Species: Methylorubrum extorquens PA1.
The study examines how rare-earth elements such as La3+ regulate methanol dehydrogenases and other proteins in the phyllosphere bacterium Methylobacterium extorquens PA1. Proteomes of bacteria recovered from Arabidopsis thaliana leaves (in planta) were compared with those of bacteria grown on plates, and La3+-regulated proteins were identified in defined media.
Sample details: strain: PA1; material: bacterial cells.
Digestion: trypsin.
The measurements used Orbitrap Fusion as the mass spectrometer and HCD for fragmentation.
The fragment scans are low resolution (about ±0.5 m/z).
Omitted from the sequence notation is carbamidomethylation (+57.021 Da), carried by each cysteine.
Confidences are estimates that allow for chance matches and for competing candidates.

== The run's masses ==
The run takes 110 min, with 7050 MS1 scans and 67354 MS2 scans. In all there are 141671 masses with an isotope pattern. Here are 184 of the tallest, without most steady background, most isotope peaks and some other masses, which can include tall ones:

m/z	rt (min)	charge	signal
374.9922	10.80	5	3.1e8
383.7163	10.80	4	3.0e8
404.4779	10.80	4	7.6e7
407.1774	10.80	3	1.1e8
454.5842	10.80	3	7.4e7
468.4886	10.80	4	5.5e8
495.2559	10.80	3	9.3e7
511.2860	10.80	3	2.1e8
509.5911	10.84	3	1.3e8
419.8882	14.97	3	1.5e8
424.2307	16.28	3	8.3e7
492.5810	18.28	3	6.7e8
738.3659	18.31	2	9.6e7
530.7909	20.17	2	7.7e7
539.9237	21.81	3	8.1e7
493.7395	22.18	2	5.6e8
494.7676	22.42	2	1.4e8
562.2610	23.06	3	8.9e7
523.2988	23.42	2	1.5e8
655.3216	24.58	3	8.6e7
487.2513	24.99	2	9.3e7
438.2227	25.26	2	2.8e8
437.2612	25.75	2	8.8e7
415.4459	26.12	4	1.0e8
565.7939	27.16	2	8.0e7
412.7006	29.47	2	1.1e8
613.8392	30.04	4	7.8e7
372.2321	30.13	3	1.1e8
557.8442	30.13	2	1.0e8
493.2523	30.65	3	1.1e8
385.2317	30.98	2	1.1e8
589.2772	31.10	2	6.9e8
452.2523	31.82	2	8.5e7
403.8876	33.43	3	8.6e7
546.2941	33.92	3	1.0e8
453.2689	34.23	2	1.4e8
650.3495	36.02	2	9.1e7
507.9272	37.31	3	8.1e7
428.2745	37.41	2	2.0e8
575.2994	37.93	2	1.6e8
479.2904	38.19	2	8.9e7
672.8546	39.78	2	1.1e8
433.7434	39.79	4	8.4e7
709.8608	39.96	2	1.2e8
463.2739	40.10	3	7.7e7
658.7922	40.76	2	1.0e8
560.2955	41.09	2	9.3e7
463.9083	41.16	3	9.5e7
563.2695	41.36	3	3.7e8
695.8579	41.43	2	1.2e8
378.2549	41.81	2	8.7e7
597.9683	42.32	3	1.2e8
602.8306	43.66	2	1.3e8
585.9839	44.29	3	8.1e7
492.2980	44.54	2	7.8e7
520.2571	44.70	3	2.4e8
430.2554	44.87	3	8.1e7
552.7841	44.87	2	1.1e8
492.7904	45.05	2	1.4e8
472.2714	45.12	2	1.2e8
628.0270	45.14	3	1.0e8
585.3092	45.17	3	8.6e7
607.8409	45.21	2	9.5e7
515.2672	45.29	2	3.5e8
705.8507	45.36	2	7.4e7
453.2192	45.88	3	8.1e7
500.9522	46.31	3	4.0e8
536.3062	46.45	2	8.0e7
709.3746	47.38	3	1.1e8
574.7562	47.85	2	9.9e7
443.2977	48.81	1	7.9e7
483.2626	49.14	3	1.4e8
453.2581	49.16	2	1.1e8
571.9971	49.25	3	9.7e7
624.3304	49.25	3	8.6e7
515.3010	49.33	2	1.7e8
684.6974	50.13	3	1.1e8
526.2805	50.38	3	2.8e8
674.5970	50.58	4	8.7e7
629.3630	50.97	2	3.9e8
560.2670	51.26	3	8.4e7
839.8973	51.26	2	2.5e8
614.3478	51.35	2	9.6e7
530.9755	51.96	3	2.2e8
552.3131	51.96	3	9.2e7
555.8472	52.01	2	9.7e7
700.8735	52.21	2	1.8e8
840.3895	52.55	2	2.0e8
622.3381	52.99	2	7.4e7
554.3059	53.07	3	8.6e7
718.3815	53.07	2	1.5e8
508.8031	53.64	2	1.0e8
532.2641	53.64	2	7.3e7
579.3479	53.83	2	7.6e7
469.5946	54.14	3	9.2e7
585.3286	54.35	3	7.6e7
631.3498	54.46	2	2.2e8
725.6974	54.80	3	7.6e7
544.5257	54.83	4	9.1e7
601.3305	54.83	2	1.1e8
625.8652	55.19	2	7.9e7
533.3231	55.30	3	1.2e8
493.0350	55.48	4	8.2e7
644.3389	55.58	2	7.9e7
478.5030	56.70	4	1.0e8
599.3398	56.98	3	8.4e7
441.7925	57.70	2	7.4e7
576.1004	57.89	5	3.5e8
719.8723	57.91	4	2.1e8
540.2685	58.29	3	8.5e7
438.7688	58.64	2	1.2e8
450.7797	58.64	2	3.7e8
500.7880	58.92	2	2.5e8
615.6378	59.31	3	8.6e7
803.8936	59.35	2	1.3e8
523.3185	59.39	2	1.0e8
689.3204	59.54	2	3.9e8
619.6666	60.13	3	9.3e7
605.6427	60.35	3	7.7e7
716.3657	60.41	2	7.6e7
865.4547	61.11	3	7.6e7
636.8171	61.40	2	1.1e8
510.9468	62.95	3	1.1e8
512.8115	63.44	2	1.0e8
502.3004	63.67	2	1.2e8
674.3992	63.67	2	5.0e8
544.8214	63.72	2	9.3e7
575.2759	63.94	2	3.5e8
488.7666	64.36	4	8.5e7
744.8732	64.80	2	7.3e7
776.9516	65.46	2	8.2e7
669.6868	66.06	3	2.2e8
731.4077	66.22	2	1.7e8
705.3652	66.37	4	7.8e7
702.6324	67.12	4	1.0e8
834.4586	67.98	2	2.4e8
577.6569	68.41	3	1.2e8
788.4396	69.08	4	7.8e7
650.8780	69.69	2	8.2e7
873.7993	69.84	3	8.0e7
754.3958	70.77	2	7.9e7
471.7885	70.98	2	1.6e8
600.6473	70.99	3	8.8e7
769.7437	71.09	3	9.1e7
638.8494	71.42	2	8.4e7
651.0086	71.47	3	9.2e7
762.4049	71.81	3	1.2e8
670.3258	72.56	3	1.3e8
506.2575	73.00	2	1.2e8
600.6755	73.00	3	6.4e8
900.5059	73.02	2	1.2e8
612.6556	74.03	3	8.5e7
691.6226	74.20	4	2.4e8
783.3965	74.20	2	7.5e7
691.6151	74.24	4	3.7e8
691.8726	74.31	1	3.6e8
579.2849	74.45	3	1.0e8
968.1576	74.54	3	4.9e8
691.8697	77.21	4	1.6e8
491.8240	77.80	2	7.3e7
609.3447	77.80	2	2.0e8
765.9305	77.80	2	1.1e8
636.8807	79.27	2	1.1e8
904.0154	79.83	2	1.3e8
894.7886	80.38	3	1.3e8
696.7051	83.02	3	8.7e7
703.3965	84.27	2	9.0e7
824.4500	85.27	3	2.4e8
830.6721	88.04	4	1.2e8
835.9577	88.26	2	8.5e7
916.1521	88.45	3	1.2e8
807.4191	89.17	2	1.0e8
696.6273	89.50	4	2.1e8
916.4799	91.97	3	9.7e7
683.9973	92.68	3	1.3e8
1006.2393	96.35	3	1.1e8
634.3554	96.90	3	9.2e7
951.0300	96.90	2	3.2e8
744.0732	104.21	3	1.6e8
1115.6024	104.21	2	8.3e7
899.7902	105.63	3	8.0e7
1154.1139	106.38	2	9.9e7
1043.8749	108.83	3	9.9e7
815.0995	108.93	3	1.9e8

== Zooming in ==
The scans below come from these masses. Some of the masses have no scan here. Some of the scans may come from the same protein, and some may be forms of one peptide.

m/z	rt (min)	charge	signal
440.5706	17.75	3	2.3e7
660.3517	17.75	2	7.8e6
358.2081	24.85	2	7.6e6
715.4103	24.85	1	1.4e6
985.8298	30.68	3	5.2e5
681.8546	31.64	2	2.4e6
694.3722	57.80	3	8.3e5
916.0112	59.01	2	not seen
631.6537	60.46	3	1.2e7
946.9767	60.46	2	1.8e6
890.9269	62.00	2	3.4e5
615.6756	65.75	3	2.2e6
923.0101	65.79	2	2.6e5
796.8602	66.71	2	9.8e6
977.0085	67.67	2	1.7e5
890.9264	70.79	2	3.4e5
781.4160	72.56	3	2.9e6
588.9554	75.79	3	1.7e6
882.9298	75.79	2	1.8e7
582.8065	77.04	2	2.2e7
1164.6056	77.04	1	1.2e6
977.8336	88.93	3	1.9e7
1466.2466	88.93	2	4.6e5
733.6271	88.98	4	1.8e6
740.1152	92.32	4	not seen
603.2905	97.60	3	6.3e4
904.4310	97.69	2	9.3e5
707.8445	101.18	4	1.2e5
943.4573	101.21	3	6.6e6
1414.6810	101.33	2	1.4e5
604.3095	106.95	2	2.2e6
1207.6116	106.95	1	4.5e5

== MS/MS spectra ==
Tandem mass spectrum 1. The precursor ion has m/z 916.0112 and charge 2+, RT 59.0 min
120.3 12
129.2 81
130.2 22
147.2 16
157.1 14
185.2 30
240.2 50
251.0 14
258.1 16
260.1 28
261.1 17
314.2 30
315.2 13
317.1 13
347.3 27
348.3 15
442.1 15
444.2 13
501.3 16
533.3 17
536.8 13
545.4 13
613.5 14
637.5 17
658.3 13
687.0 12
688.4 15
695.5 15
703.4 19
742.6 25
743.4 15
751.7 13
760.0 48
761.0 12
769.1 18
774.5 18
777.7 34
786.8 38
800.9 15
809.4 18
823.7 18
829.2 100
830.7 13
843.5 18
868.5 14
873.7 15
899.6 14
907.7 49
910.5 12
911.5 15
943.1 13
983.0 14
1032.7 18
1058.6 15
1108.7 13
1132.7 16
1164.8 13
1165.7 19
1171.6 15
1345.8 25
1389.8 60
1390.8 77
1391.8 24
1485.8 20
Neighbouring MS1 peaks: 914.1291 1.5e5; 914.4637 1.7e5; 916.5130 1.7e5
Identified fragments:
* 147.2 = y1
* 260.1 = y2
* 347.3 = y3
* 533.3 = y5
* 703.4 = y7
* 774.5 = y8
* 1164.8 = y11
* 1389.8 = y13
* 695.5 = y13++
* 185.2 = b2
* 314.2 = b3
* 910.5 = b8
* 786.8 = b15++
* 129.2 = y1-H2O
* 444.2 = y4-H2O
* 157.1 = a2
Top hit: LAEKPKGWFAGLADSIK
Confidence in the match: almost certain, 99%
Lower-ranked matches: none close
Source protein: Adenosylhomocysteinase (ahcY, A9VYP7, Methylorubrum extorquens)

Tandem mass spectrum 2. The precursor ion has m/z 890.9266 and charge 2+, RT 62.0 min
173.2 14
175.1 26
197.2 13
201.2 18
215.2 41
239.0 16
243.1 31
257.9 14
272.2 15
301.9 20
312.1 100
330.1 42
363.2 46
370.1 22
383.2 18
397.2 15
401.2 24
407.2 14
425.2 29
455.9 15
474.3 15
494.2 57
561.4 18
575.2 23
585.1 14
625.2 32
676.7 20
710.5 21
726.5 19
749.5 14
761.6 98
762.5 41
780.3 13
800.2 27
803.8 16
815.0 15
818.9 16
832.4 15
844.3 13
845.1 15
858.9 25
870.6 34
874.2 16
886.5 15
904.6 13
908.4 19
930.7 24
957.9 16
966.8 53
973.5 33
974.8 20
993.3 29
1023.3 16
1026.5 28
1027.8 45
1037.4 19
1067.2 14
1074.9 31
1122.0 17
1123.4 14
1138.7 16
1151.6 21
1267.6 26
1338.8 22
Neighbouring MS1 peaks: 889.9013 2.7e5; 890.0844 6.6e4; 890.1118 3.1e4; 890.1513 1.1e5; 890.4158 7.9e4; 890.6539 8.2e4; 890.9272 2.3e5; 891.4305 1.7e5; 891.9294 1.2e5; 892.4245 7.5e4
Identified fragments:
* 175.1 = y1
* 363.2 = y3
* 494.2 = y4
* 761.6 = y7
* 908.4 = y8
* 1037.4 = y9
* 1267.6 = y11
* 243.1 = b2
* 330.1 = b3
* 312.1 = b3-H2O
* 425.2 = b4-H2O
* 215.2 = a2
* 625.2 = b6-H2O or y11-H2O++
* 726.5 = y13++ or b7-H2O
* 762.5 = y7 isotope
Top hit: EISIAETEM[Oxidation]PGLMSTR
Confidence in the match: almost certain, 99%
Lower-ranked matches: none close
Source protein: Adenosylhomocysteinase (ahcY, A9VYP7, Methylorubrum extorquens)

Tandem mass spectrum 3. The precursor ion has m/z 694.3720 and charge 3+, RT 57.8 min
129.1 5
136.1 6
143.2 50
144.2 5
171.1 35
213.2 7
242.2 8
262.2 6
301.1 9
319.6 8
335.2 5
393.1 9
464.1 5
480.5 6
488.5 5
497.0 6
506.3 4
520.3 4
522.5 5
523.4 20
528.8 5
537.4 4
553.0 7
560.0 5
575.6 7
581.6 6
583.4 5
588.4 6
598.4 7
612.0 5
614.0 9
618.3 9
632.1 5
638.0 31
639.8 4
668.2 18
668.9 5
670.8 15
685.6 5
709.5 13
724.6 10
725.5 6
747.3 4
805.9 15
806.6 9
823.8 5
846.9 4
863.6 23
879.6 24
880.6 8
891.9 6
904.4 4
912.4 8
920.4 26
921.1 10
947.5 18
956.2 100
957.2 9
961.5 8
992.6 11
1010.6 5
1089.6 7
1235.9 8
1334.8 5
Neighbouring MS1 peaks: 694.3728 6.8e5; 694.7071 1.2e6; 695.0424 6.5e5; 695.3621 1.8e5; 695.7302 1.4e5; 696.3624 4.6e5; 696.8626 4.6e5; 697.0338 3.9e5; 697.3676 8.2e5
Identified fragments:
* 523.4 = y4
* 262.2 = y4++
* 709.5 = y6
* 879.6 = y8
* 992.6 = y9
* 497.0 = y9++
* 618.3 = y11++
* 1334.8 = y12
* 668.2 = y12++
* 724.6 = y13++
* 805.9 = y14++
* 863.6 = y15++
* 920.4 = y16++
* 614.0 = y16+++
* 956.2 = y17++
* 638.0 = y17+++
* 670.8 = y18+++
* 171.1 = b2
* 242.2 = b3
* 1089.6 = b10
* 506.3 = y4-NH3
* 143.2 = a2
* 947.5 = y17-NH3++ or y17-H2O++
* 136.1 = immonium Y
* 880.6 = y8 isotope
Top hit: AVANDYIVKDIGLADYGRK
Confidence in the match: almost certain, 99%
Lower-ranked matches: none close
Source protein: Adenosylhomocysteinase (ahcY, A9VYP7, Methylorubrum extorquens)

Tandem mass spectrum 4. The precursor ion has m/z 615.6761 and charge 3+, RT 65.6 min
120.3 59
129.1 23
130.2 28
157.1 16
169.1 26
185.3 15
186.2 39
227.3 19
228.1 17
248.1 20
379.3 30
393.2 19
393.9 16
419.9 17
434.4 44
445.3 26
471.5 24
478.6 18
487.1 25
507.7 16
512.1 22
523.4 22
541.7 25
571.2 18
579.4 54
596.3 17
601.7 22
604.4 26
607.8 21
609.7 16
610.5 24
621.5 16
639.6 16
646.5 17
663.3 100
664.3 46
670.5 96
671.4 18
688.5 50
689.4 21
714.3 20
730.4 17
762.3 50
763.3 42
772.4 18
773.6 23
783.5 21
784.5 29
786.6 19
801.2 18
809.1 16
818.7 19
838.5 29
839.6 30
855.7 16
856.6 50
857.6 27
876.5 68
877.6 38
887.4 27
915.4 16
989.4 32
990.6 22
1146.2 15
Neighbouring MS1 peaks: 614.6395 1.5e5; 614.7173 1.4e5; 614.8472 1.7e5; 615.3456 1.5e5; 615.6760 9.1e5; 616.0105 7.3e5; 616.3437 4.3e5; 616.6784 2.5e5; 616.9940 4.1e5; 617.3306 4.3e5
Identified fragments:
* 248.1 = y2
* 434.4 = y4
* 663.3 = y6
* 762.3 = y7
* 876.5 = y8
* 989.4 = y9
* 579.4 = y11++
* 688.5 = b6
* 393.2 = b7++
* 856.6 = b8
* 129.1 = y1-H2O
* 130.2 = y1-NH3
* 169.1 = b2-H2O
* 523.4 = b5-H2O
* 670.5 = b6-H2O
* 838.5 = b8-H2O
* 419.9 = b8-H2O++
* 120.3 = immonium F
* 664.3 = y6 isotope
* 671.4 = b6-H2O isotope
* 689.4 = b6 isotope
* 857.6 = b8 isotope
* 877.6 = y8 isotope
* 990.6 = y9 isotope
Top hit: EGKLLFPAINVNDSVTK
Confidence in the match: almost certain, 99%
Lower-ranked matches: none close
Source protein: Adenosylhomocysteinase (ahcY, A9VYP7, Methylorubrum extorquens)

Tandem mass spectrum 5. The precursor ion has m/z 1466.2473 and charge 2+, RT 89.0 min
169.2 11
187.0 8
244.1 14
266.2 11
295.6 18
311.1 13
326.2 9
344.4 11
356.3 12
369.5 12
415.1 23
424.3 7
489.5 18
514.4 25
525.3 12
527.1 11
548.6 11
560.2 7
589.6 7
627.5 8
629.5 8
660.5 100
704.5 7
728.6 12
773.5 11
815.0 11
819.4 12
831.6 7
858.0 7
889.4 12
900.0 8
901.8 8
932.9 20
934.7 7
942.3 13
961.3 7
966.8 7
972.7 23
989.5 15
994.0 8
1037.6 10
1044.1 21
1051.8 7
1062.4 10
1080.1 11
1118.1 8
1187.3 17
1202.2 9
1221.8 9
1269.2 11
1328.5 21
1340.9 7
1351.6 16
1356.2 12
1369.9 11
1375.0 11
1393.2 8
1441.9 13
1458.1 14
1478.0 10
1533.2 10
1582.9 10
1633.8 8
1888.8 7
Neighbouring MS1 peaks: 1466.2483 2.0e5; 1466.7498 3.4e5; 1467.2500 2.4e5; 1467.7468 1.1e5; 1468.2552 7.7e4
Identified fragments:
* 660.5 = y6
* 773.5 = y7
* 901.8 = y9
* 972.7 = y10
* 1369.9 = y15
* 1633.8 = b14
* 1888.8 = b17
* 1051.8 = b20++
* 1080.1 = b21++
* 1393.2 = b27++
* 1458.1 = precursor-NH3++
Top hit: WVSCNIYSTQDHAAAAIAAAGIPVFAVK
Confidence in the match: highly likely, 90%
Lower-ranked matches: none close
Source protein: Adenosylhomocysteinase (ahcY, A9VYP7, Methylorubrum extorquens)

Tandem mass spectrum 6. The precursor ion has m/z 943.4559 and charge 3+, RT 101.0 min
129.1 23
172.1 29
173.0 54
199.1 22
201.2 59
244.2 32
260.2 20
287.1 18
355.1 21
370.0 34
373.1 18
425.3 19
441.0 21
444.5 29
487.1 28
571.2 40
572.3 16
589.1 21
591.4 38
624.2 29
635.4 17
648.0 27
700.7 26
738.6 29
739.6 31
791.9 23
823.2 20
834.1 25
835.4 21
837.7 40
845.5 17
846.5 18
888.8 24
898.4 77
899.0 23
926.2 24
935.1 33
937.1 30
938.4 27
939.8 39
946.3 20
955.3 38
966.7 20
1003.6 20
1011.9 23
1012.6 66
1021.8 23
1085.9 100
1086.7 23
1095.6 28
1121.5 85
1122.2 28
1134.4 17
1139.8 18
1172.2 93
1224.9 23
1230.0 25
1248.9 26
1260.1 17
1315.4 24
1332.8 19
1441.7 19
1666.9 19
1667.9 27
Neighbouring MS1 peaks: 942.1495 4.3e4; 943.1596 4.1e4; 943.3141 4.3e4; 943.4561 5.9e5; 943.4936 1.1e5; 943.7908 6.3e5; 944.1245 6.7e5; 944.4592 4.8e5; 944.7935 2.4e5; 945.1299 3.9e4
Identified fragments:
* 260.2 = y2
* 444.5 = y4
* 591.4 = y5
* 370.0 = y6++
* 837.7 = y7
* 966.7 = y8
* 1095.6 = y9
* 1224.9 = y10
* 1666.9 = y14
* 834.1 = y14++
* 898.4 = y15++
* 955.3 = y16++
* 1011.9 = y17++
* 1085.9 = y18++
* 1121.5 = y19++
* 201.2 = b2
* 487.1 = b5
* 244.2 = b5++
* 1248.9 = y22-H2O++
* 1332.8 = b24-H2O++
* 173.0 = a2
* 287.1 = a3
* 738.6 = y6 or b14++
Top hit: AENGDTAFLDKPESEEEEVFFALLK
Confidence in the match: almost certain, 99%
Lower-ranked matches: none close
Source protein: Adenosylhomocysteinase (ahcY, A9VYP7, Methylorubrum extorquens)

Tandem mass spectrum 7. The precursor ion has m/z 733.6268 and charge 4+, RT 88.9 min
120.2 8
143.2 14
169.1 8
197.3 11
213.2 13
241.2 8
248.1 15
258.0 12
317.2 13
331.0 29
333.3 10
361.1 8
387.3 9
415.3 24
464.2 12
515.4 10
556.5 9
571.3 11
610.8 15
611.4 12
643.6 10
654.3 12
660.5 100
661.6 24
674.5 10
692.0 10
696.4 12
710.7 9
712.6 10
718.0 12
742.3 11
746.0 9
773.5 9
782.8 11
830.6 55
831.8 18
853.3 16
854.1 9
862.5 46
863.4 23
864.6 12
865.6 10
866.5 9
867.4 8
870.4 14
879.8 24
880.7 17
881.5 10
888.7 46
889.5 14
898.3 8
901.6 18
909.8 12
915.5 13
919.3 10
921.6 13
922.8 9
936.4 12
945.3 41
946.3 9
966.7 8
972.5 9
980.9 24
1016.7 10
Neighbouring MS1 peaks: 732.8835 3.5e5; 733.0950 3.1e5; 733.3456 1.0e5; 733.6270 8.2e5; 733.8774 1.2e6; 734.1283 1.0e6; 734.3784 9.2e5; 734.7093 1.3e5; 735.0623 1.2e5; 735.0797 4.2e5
The same neutral mass as scan 5, at another charge and at about the same time. Recurring here: scan 5's y6, y7, y9 and y10.
Identified fragments:
* 317.2 = y3
* 464.2 = y4
* 660.5 = y6
* 773.5 = y7
* 830.6 = y8
* 901.6 = y9
* 972.5 = y10
* 853.3 = b15++
* 888.7 = b16++
* 945.3 = b17++
* 980.9 = b18++
* 742.3 = b6-H2O
* 120.2 = immonium F
* 661.6 = y6 isotope
Top hit: WVSCNIYSTQDHAAAAIAAAGIPVFAVK
Confidence in the match: highly likely, 90%
Lower-ranked matches: none close
Source protein: Adenosylhomocysteinase (ahcY, A9VYP7, Methylorubrum extorquens)

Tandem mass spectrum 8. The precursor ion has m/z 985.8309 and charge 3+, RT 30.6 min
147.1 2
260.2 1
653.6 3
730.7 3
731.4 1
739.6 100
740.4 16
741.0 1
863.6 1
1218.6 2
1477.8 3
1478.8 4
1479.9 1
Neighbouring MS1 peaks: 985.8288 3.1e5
Identified fragments:
* 147.1 = y1
* 260.2 = y2
* 863.6 = y8
Top hit: KEISIAETEM[Oxidation]PGLMSTRAEYGASQPLK via the M+2 peak
Confidence in the match: less likely, 30%
Lower-ranked matches: KEISIAETEMPGLM[Oxidation]STRAEYGASQPLK via the M+2 peak [less likely, 25%]
The doubt is over which residue is modified.
Source protein: Adenosylhomocysteinase (ahcY, A9VYP7, Methylorubrum extorquens), if the peptide is right

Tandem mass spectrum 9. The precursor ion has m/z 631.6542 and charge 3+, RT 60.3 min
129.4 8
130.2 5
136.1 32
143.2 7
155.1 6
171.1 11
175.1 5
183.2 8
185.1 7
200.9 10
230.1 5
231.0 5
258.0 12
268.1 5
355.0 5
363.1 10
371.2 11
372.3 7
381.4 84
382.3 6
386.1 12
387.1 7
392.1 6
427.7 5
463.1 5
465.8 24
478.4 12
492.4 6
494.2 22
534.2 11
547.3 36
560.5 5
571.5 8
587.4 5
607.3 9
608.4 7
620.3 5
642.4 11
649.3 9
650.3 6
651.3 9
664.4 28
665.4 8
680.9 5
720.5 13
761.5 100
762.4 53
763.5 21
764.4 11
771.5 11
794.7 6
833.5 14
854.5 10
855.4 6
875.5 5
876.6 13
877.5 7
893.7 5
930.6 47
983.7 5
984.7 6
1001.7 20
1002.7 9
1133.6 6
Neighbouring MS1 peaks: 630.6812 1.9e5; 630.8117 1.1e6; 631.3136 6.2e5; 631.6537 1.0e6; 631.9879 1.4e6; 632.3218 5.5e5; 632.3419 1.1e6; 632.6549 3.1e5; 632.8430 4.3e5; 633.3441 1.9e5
Compared with scan 2, the neutral mass is about 112.10 Da heavier. Shared peaks include scan 2's y1, y3, y4 and y7.
Identified fragments:
* 175.1 = y1
* 363.1 = y3
* 494.2 = y4
* 607.3 = y5
* 664.4 = y6
* 761.5 = y7
* 381.4 = y7++
* 258.0 = b2
* 371.2 = b3
* 571.5 = b5
* 642.4 = b6
* 771.5 = b7
* 1001.7 = b9
* 875.5 = y8-NH3
* 854.5 = b8-H2O
* 492.4 = b9-H2O++
* 230.1 = a2
* 665.4 = y6 isotope
* 762.4 = y7 isotope
* 1002.7 = b9 isotope
Top hit: KEISIAETEMPGLMSTR
Confidence in the match: almost certain, 99%
Lower-ranked matches: none close
Source protein: Adenosylhomocysteinase (ahcY, A9VYP7, Methylorubrum extorquens)

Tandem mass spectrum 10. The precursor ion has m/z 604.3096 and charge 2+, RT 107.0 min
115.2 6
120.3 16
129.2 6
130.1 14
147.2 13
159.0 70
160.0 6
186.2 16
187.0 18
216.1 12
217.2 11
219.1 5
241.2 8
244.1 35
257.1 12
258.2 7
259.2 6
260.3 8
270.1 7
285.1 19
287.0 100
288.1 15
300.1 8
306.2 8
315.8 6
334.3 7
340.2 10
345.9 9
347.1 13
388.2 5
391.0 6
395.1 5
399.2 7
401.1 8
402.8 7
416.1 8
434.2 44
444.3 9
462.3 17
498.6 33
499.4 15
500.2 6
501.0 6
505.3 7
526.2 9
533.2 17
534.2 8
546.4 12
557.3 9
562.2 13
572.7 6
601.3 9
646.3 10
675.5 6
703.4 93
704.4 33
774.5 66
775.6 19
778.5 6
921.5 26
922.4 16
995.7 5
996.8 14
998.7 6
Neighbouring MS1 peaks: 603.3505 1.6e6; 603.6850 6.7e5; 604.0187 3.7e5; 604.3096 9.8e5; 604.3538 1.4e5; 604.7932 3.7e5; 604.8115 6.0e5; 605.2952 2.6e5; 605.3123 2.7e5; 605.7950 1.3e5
Compared with scan 1, the neutral mass is about 623.40 Da lighter. Recurring here: that scan's y1, y2, y3, y5, y7 and y8. Moved by the same mass: that scan's b8 to 287.0 (b2 here).
Identified fragments:
* 147.2 = y1
* 260.3 = y2
* 347.1 = y3
* 462.3 = y4
* 533.2 = y5
* 646.3 = y6
* 703.4 = y7
* 774.5 = y8
* 921.5 = y9
* 287.0 = b2
* 434.2 = b3
* 505.3 = b4
* 562.2 = b5
* 129.2 = y1-H2O
* 130.1 = y1-NH3
* 444.3 = y4-H2O
* 270.1 = b2-NH3
* 416.1 = b3-H2O
* 159.0 = immonium W
* 534.2 = y5 isotope
* 704.4 = y7 isotope
* 775.6 = y8 isotope
* 922.4 = y9 isotope
Top hit: [Carbamyl]-GWFAGLADSIK
Confidence in the match: highly likely, 85%
Lower-ranked matches: none close
Source protein: Adenosylhomocysteinase (ahcY, A9VYP7, Methylorubrum extorquens)

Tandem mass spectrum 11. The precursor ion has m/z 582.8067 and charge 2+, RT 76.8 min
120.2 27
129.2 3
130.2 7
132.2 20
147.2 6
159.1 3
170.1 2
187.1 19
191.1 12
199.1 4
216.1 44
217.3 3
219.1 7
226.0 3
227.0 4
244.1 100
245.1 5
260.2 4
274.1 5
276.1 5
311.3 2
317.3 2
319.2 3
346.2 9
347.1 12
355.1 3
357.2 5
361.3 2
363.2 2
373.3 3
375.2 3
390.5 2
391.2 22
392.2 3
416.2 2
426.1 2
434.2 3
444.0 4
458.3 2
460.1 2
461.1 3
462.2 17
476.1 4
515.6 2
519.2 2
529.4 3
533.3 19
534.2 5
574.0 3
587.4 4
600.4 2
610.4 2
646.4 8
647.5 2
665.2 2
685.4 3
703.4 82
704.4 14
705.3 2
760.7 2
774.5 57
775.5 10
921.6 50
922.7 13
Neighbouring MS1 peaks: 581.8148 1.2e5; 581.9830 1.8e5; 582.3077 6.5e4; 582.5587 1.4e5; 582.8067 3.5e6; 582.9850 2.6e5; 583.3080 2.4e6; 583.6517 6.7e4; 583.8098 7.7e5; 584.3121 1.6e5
Relative to scan 10, the neutral mass is about 43.01 Da lighter. Shared peaks include scan 10's y1, y2, y3, y5, y6, y7, y8 and y9. Moved by the same mass: scan 10's b2 to 244.1, b3 to 391.2, b5 to 519.2.
Identified fragments:
* 147.2 = y1
* 260.2 = y2
* 347.1 = y3
* 533.3 = y5
* 646.4 = y6
* 703.4 = y7
* 774.5 = y8
* 921.6 = y9
* 244.1 = b2
* 391.2 = b3
* 519.2 = b5
* 129.2 = y1-H2O
* 130.2 = y1-NH3
* 373.3 = b3-H2O
* 216.1 = a2
* 363.2 = a3
* 434.2 = a4
* 462.2 = b4 or y4
* 120.2 = immonium F
* 159.1 = immonium W
* 392.2 = b3 isotope
* 534.2 = y5 isotope
* 647.5 = y6 isotope
* 704.4 = y7 isotope
* 775.5 = y8 isotope
* 922.7 = y9 isotope
Top hit: GWFAGLADSIK
Confidence in the match: almost certain, 99%
Lower-ranked matches: none close
Source protein: Adenosylhomocysteinase (ahcY, A9VYP7, Methylorubrum extorquens)

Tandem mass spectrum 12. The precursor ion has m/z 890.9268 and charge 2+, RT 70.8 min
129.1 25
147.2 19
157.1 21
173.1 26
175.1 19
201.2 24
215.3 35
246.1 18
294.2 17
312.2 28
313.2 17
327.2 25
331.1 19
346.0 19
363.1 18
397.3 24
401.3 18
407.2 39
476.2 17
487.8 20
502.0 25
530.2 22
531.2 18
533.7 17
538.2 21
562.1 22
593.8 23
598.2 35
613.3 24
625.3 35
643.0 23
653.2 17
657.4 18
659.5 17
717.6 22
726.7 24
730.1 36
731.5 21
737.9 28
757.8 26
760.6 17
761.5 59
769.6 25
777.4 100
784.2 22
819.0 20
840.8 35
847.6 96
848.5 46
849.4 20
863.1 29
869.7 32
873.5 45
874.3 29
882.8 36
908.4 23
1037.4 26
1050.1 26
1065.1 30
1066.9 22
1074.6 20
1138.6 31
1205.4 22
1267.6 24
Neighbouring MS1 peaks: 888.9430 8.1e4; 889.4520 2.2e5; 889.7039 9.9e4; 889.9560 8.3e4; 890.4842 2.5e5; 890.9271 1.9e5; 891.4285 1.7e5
Same precursor as scan 2, but 9 min later. Shared peaks include that scan's y1, y3, y7, y8, y9 and y11.
Identified fragments:
* 175.1 = y1
* 363.1 = y3
* 761.5 = y7
* 908.4 = y8
* 1037.4 = y9
* 1138.6 = y10
* 1267.6 = y11
* 873.5 = b8
* 476.2 = y4-H2O
* 312.2 = b3-H2O
* 215.3 = a2
* 625.3 = b6-H2O or y11-H2O++
* 882.8 = precursor-NH3++
* 874.3 = b8 isotope
Top hit: EISIAETEM[Oxidation]PGLMSTR
Confidence in the match: more likely than not, 80%
Lower-ranked matches: EISIAETEMPGLM[Oxidation]STR [less likely, 15%]
The doubt is over which residue is modified.
Source protein: Adenosylhomocysteinase (ahcY, A9VYP7, Methylorubrum extorquens)

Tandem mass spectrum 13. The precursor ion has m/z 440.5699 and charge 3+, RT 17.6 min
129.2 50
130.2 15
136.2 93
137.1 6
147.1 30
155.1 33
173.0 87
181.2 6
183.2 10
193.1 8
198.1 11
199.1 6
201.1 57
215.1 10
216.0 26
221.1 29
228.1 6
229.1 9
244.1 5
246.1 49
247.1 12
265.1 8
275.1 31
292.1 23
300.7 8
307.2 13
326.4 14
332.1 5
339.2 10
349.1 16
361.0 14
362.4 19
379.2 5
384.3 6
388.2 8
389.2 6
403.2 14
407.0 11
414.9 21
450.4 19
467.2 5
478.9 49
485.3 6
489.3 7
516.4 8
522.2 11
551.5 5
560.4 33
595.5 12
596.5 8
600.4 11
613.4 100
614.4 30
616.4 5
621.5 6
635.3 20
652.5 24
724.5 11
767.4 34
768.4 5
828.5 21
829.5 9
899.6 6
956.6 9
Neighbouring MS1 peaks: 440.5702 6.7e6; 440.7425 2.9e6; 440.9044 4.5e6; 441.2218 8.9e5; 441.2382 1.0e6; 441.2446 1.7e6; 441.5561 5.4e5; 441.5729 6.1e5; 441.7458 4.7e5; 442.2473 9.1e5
Identified fragments:
* 147.1 = y1
* 275.1 = y3
* 516.4 = y5
* 613.4 = y6
* 307.2 = y6++
* 828.5 = y8
* 414.9 = y8++
* 899.6 = y9
* 956.6 = y10
* 478.9 = y10++
* 560.4 = y11++
* 201.1 = b2
* 129.2 = y1-H2O
* 173.0 = a2
* 403.2 = y4 or b4-H2O
* 450.4 = y9++ or b9-H2O++
* 136.2 = immonium Y
* 614.4 = y6 isotope
* 829.5 = y8 isotope
Top hit: AEYGASQPLKGAK
Confidence in the match: almost certain, 99%
Lower-ranked matches: none close
Source protein: Adenosylhomocysteinase (ahcY, A9VYP7, Methylorubrum extorquens)

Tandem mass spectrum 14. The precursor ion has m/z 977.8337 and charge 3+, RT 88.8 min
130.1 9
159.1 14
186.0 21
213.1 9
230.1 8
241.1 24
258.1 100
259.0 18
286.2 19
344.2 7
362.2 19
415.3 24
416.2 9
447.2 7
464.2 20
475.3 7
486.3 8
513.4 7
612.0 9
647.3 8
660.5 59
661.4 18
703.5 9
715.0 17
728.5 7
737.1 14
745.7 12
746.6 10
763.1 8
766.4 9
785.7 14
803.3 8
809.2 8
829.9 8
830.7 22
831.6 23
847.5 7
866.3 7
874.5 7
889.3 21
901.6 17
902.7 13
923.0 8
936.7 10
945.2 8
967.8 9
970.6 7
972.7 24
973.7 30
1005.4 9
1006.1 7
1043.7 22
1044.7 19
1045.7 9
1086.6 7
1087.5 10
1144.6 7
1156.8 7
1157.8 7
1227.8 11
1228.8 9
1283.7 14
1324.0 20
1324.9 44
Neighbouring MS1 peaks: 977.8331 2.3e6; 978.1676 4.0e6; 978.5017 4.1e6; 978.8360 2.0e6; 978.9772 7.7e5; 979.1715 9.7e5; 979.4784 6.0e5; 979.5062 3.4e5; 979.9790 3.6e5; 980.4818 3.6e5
Same neutral mass as scan 5, in a different charge state and at about the same time. The peaks in common include scan 5's y6, y9 and y10.
Identified fragments:
* 660.5 = y6
* 830.7 = y8
* 901.6 = y9
* 972.7 = y10
* 1043.7 = y11
* 1156.8 = y12
* 1227.8 = y13
* 1005.4 = y21++
* 1086.6 = y22++
* 1324.0 = y26++
* 286.2 = b2
* 647.3 = b5
* 945.2 = b17++
* 130.1 = y1-NH3
* 258.1 = a2
* 661.4 = y6 isotope
* 1228.8 = y13 isotope
Top hit: WVSCNIYSTQDHAAAAIAAAGIPVFAVK
Confidence in the match: almost certain, 99%
Lower-ranked matches: none close
Source protein: Adenosylhomocysteinase (ahcY, A9VYP7, Methylorubrum extorquens)

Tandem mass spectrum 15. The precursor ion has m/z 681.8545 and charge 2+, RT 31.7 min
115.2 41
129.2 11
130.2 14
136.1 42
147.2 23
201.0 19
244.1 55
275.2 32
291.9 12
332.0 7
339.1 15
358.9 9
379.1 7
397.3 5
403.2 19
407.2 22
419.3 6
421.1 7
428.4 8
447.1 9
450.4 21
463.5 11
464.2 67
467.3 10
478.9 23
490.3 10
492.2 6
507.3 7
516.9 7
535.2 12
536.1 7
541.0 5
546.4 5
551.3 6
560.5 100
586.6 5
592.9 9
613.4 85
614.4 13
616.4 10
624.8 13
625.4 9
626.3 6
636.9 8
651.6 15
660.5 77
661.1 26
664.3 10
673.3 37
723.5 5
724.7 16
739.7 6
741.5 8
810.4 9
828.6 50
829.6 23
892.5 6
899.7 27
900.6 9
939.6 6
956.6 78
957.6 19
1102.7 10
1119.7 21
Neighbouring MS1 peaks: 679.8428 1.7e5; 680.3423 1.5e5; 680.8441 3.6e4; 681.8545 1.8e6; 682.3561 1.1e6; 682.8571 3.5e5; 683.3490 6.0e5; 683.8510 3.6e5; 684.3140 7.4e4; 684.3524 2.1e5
Compared with scan 13, the neutral mass is about 43.01 Da heavier. Shared peaks include that scan's y1, y3, y6, y8, y9, y10, y10++ and y11++. Moved by the same mass: that scan's b2 to 244.1.
Identified fragments:
* 147.2 = y1
* 275.2 = y3
* 403.2 = y4
* 613.4 = y6
* 741.5 = y7
* 828.6 = y8
* 899.7 = y9
* 450.4 = y9++
* 956.6 = y10
* 478.9 = y10++
* 1119.7 = y11
* 560.5 = y11++
* 115.2 = b1
* 244.1 = b2
* 407.2 = b3
* 464.2 = b4
* 535.2 = b5
* 129.2 = y1-H2O
* 130.2 = y1-NH3
* 723.5 = y7-H2O
* 939.6 = y10-NH3
* 1102.7 = y11-NH3
* 379.1 = a3
* 507.3 = a5
* 136.1 = immonium Y
* 614.4 = y6 isotope
* 829.6 = y8 isotope
* 900.6 = y9 isotope
* 957.6 = y10 isotope
Top hit: [Carbamyl]-AEYGASQPLKGAK
Confidence in the match: highly likely, 90%
Lower-ranked matches: none close
Source protein: Adenosylhomocysteinase (ahcY, A9VYP7, Methylorubrum extorquens)

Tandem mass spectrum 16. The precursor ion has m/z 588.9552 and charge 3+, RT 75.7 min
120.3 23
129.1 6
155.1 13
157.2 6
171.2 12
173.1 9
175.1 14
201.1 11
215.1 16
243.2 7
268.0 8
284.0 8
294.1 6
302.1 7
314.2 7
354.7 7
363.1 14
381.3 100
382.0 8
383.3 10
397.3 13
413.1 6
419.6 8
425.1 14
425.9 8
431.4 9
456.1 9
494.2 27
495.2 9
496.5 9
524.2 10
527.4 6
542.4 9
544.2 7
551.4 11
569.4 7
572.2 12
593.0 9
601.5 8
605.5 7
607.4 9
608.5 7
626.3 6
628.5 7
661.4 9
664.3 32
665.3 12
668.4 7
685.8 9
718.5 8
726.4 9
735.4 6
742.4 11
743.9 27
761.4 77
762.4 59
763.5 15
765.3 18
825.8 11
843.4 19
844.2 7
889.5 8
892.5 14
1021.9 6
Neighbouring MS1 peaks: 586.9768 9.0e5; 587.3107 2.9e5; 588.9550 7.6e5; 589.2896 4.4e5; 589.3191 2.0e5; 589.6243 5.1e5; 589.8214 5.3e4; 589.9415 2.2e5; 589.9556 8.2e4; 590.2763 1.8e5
Compared with scan 2, this peptide measures about 15.99 Da lighter. The peaks in common include scan 2's b2, y1, y3, y4 and y7. Shifted by that mass: scan 2's y8 to 892.5.
Identified fragments:
* 175.1 = y1
* 363.1 = y3
* 494.2 = y4
* 607.4 = y5
* 664.3 = y6
* 761.4 = y7
* 381.3 = y7++
* 892.5 = y8
* 718.5 = y13++
* 243.2 = b2
* 551.4 = b10++
* 425.1 = b4-H2O
* 726.4 = b7-H2O
* 542.4 = b10-H2O++
* 215.1 = a2
* 302.1 = a3
* 495.2 = y4 isotope
* 665.3 = y6 isotope
Top hit: EISIAETEMPGLMSTR
Confidence in the match: almost certain, 99%
Lower-ranked matches: none close
Source protein: Adenosylhomocysteinase (ahcY, A9VYP7, Methylorubrum extorquens)

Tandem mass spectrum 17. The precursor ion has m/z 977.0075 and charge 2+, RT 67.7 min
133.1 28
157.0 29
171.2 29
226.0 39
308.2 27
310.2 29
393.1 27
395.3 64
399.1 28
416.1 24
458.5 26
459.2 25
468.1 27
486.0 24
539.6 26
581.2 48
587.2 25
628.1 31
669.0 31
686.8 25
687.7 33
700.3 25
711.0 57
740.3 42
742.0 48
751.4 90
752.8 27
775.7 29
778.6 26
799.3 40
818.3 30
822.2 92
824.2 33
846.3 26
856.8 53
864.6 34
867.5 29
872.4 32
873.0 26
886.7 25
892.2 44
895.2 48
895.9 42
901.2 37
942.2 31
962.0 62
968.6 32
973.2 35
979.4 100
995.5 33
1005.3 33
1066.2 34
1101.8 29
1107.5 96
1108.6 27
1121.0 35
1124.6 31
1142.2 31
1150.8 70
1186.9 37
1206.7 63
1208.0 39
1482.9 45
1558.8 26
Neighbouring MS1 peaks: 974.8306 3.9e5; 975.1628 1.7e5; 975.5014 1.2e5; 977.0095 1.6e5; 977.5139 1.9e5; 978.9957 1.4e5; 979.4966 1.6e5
Compared with scan 3, the neutral mass is about 128.09 Da lighter. Shared peaks include scan 3's b2. Shifted by that mass: that scan's y4 to 395.3 (y3 here), y6 to 581.2 (y5 here), y8 to 751.4 (y7 here), y9 to 864.6 (y8 here), y12 to 1206.7 (y11 here).
Identified fragments:
* 395.3 = y3
* 581.2 = y5
* 751.4 = y7
* 864.6 = y8
* 979.4 = y9
* 1107.5 = y10
* 1206.7 = y11
* 1482.9 = y13
* 742.0 = y13++
* 856.8 = y15++
* 892.2 = y16++
* 171.2 = b2
* 846.3 = b8
* 1558.8 = b15
* 157.0 = y1-H2O
* 818.3 = a8
* 1108.6 = y10 isotope
Top hit: AVANDYIVKDIGLADYGR
Confidence in the match: almost certain, 99%
Lower-ranked matches: none close
Source protein: Adenosylhomocysteinase (ahcY, A9VYP7, Methylorubrum extorquens)

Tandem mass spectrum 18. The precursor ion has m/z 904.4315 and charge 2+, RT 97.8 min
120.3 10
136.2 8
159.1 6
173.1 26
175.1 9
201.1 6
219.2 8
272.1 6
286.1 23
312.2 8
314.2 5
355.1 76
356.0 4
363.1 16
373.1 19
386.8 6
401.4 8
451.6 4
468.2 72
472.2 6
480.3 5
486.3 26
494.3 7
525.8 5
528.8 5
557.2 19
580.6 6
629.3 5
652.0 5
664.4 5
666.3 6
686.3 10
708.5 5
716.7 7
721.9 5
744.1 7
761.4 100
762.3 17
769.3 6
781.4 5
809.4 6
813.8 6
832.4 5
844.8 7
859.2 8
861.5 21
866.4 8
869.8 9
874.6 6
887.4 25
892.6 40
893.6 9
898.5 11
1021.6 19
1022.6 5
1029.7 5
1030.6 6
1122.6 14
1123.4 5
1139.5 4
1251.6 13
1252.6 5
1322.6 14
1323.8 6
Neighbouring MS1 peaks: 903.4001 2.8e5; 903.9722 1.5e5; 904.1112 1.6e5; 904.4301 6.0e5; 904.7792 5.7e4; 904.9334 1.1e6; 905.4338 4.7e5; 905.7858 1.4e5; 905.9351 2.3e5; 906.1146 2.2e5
Relative to scan 16, this peptide measures about 43.00 Da heavier. The peaks in common include scan 16's y1, y3, y4, y6, y7 and y8. Moved by the same mass: scan 16's b2 to 286.1.
Identified fragments:
* 175.1 = y1
* 363.1 = y3
* 494.3 = y4
* 664.4 = y6
* 761.4 = y7
* 892.6 = y8
* 1021.6 = y9
* 1122.6 = y10
* 1251.6 = y11
* 1322.6 = y12
* 173.1 = b1
* 286.1 = b2
* 373.1 = b3
* 486.3 = b4
* 557.2 = b5
* 686.3 = b6
* 809.4 = y15-H2O++
* 355.1 = b3-H2O
* 468.2 = b4-H2O
* 769.3 = b7-H2O
* 898.5 = b8-H2O
* 356.0 = b3-H2O isotope
* 762.3 = y7 isotope
* 893.6 = y8 isotope
* 1022.6 = y9 isotope
* 1123.4 = y10 isotope
* 1252.6 = y11 isotope
* 1323.8 = y12 isotope
Top hit: [Carbamyl]-EISIAETEMPGLMSTR
Confidence in the match: highly likely, 90%
Lower-ranked matches: none close
Source protein: Adenosylhomocysteinase (ahcY, A9VYP7, Methylorubrum extorquens)

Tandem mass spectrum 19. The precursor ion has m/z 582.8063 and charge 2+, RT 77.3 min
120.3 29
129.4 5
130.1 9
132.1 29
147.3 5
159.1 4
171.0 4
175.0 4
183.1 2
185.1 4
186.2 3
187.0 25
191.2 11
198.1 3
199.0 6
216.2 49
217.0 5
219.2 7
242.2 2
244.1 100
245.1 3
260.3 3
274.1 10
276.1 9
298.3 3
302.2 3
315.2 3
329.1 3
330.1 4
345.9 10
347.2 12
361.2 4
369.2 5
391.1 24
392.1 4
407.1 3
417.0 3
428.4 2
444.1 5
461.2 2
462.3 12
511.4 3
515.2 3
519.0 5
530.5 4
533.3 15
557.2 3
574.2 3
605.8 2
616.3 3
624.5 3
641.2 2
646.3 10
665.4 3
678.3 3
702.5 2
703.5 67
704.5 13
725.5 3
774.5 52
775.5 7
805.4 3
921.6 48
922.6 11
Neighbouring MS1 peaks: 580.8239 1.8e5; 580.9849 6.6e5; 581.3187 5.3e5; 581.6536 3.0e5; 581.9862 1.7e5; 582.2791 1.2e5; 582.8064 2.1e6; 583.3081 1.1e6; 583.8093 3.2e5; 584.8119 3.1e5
Same precursor as scan 11 and at about the same time. Shared peaks include that scan's y1, y2, y3, y5, y6, y7, y8 and y9.
Identified fragments:
* 147.3 = y1
* 260.3 = y2
* 347.2 = y3
* 533.3 = y5
* 646.3 = y6
* 703.5 = y7
* 774.5 = y8
* 921.6 = y9
* 244.1 = b2
* 391.1 = b3
* 130.1 = y1-NH3
* 242.2 = y2-H2O
* 515.2 = y5-H2O
* 216.2 = a2
* 462.3 = y4 or b4
* 120.3 = immonium F
* 159.1 = immonium W
* 392.1 = b3 isotope
* 704.5 = y7 isotope
* 775.5 = y8 isotope
* 922.6 = y9 isotope
Top hit: GWFAGLADSIK
Confidence in the match: almost certain, 99%
Lower-ranked matches: none close
Source protein: Adenosylhomocysteinase (ahcY, A9VYP7, Methylorubrum extorquens)

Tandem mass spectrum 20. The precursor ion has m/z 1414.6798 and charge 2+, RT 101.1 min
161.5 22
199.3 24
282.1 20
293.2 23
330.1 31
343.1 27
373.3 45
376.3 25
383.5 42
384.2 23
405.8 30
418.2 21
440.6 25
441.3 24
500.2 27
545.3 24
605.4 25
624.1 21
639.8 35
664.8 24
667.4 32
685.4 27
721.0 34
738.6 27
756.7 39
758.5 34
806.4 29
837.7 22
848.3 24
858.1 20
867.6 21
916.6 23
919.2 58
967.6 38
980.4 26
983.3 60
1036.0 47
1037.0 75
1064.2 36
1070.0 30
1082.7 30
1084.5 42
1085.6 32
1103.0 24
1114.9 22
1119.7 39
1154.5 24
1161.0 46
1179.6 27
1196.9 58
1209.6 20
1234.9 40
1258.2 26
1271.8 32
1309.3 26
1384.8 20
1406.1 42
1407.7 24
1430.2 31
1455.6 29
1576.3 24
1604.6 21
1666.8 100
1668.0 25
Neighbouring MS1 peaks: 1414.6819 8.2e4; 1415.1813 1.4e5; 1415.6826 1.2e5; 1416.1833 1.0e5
Identified fragments:
* 373.3 = y3
* 738.6 = y6
* 837.7 = y7
* 721.0 = y12++
* 1666.8 = y14
* 806.4 = b8
* 919.2 = b9
* 1604.6 = b15
* 867.6 = b16++
* 1119.7 = b20++
* 1406.1 = precursor-H2O++
* 1668.0 = y14 isotope
Top hit: AENGDTAFLDKPESEEEEVFFALLK
Confidence in the match: highly likely, 90%
Lower-ranked matches: none close
Source protein: Adenosylhomocysteinase (ahcY, A9VYP7, Methylorubrum extorquens)

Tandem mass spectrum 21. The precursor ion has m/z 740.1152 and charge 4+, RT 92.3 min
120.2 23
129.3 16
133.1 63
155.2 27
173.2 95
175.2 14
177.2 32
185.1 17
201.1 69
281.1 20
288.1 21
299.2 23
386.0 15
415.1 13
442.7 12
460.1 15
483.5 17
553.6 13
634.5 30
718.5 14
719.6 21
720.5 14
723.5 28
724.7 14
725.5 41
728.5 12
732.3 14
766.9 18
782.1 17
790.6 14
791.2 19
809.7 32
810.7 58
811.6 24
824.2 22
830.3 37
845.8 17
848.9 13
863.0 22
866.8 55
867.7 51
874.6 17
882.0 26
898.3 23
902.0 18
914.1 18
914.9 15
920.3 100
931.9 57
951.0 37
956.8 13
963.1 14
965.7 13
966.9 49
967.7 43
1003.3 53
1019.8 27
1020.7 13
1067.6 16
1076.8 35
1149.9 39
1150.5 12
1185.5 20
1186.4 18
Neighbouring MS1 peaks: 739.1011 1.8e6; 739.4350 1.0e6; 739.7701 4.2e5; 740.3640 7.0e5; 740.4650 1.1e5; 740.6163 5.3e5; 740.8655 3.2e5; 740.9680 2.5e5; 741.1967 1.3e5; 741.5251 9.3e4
Identified fragments:
* 719.6 = y6
* 866.8 = y7
* 965.7 = y8
* 898.3 = y15++
* 1019.8 = y17++
* 1149.9 = y19++
* 766.9 = y19+++
* 790.6 = y20+++
* 963.1 = y25+++
* 201.1 = b2
* 920.3 = b9
* 299.2 = b3-NH3
* 173.2 = a2
* 288.1 = a3
* 460.1 = a5
* 483.5 = y8++ or y4-H2O
* 120.2 = immonium F
Top hit: AEN[Deamidated]GDTAFLDKPESEEEEVFFALLKK
Confidence in the match: less likely, 35%
Lower-ranked matches: none close
Source protein: Adenosylhomocysteinase (ahcY, A9VYP7, Methylorubrum extorquens), if the peptide is right

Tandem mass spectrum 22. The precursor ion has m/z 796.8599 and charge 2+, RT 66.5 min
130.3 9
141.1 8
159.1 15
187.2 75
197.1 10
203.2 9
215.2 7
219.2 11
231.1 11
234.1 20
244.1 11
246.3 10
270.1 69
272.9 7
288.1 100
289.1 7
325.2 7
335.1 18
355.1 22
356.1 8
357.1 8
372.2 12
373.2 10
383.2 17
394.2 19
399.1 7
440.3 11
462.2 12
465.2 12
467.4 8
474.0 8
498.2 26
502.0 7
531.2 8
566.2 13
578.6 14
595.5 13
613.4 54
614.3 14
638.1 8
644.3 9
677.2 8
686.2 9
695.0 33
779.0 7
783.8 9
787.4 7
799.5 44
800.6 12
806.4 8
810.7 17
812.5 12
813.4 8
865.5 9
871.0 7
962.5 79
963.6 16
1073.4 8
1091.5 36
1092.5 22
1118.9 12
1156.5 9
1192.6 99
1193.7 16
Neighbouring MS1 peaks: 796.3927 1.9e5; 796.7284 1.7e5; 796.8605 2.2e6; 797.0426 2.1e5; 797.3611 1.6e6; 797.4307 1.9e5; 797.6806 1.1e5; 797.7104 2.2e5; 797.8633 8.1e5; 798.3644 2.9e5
Identified fragments:
* 234.1 = y2
* 335.1 = y3
* 498.2 = y4
* 613.4 = y5
* 799.5 = y6
* 962.5 = y7
* 1091.5 = y8
* 1192.6 = y9
* 187.2 = b2
* 288.1 = b3
* 1073.4 = y8-H2O
* 695.0 = y11-H2O++
* 270.1 = b3-H2O
* 383.2 = b4-H2O
* 614.3 = y5 isotope
* 800.6 = y6 isotope
* 963.6 = y7 isotope
* 1092.5 = y8 isotope
* 1193.7 = y9 isotope
Top hit: GETLTEYWDYTSK
Confidence in the match: almost certain, 99%
Lower-ranked matches: none close
Source protein: Adenosylhomocysteinase (ahcY, A9VYP7, Methylorubrum extorquens)

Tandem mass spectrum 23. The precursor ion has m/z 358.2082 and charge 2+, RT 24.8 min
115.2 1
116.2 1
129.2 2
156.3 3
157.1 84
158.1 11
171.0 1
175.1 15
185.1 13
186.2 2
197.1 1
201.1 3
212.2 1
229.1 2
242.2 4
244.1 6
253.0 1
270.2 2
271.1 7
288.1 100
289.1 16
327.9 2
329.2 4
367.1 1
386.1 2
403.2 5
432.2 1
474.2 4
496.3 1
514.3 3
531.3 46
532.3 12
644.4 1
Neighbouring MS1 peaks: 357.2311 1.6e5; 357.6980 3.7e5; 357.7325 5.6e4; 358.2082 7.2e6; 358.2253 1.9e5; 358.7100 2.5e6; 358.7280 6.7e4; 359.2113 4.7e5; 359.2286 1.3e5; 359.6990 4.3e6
Identified fragments:
* 175.1 = y1
* 288.1 = y2
* 403.2 = y3
* 474.2 = y4
* 531.3 = y5
* 185.1 = b2
* 242.2 = b3
* 271.1 = y2-NH3
* 514.3 = y5-NH3
* 157.1 = a2 or y1-H2O
* 532.3 = y5 isotope
Top hit: ALGADIR
Confidence in the match: almost certain, 99%
Lower-ranked matches: none close
Source protein: Adenosylhomocysteinase (ahcY, A9VYP7, Methylorubrum extorquens)

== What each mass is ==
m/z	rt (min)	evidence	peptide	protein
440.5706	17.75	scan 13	AEYGASQPLKGAK	ahcY
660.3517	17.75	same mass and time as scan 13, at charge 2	AEYGASQPLKGAK	ahcY
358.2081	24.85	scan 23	ALGADIR	ahcY
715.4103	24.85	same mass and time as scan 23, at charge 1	ALGADIR	ahcY
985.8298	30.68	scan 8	KEISIAETEM[Oxidation]PGLMSTRAEYGASQPLK via the M+2 peak (only a guess)	ahcY, if the peptide is right
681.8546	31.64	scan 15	[Carbamyl]-AEYGASQPLKGAK	ahcY
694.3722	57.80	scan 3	AVANDYIVKDIGLADYGRK	ahcY
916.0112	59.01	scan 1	LAEKPKGWFAGLADSIK	ahcY
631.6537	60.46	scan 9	KEISIAETEMPGLMSTR	ahcY
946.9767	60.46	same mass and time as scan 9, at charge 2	KEISIAETEMPGLMSTR	ahcY
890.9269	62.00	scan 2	EISIAETEM[Oxidation]PGLMSTR	ahcY
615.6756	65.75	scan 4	EGKLLFPAINVNDSVTK	ahcY
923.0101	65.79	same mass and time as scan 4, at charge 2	EGKLLFPAINVNDSVTK	ahcY
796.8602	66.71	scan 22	GETLTEYWDYTSK	ahcY
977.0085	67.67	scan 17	AVANDYIVKDIGLADYGR	ahcY
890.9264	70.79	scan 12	EISIAETEM[Oxidation]PGLMSTR (site uncertain)	ahcY
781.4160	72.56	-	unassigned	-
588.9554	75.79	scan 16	EISIAETEMPGLMSTR	ahcY
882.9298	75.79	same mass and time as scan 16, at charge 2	EISIAETEMPGLMSTR	ahcY
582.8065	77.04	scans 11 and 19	GWFAGLADSIK	ahcY
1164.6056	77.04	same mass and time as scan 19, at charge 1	GWFAGLADSIK	ahcY
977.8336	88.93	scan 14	WVSCNIYSTQDHAAAAIAAAGIPVFAVK	ahcY
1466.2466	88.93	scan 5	WVSCNIYSTQDHAAAAIAAAGIPVFAVK	ahcY
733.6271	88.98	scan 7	WVSCNIYSTQDHAAAAIAAAGIPVFAVK	ahcY
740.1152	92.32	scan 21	AEN[Deamidated]GDTAFLDKPESEEEEVFFALLKK (only a guess)	ahcY, if the peptide is right
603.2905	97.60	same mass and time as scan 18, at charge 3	[Carbamyl]-EISIAETEMPGLMSTR	ahcY
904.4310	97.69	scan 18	[Carbamyl]-EISIAETEMPGLMSTR	ahcY
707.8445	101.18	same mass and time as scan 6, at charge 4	AENGDTAFLDKPESEEEEVFFALLK	ahcY
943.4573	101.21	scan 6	AENGDTAFLDKPESEEEEVFFALLK	ahcY
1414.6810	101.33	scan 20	AENGDTAFLDKPESEEEEVFFALLK	ahcY
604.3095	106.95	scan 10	[Carbamyl]-GWFAGLADSIK	ahcY
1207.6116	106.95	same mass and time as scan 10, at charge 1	[Carbamyl]-GWFAGLADSIK	ahcY

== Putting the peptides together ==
- Scans 1, 2, 3, 4, 5, 6, 7, 9, 10, 11, 12, 13, 14, 15, 16, 17, 18, 19, 20, 22 and 23: 12 peptides of Adenosylhomocysteinase (ahcY, A9VYP7, Methylorubrum extorquens). These scans cover residues 2-49, 69-116, 146-170, 173-189 and 208-224 of its 468 residues. Scans 8 and 21 may belong here too.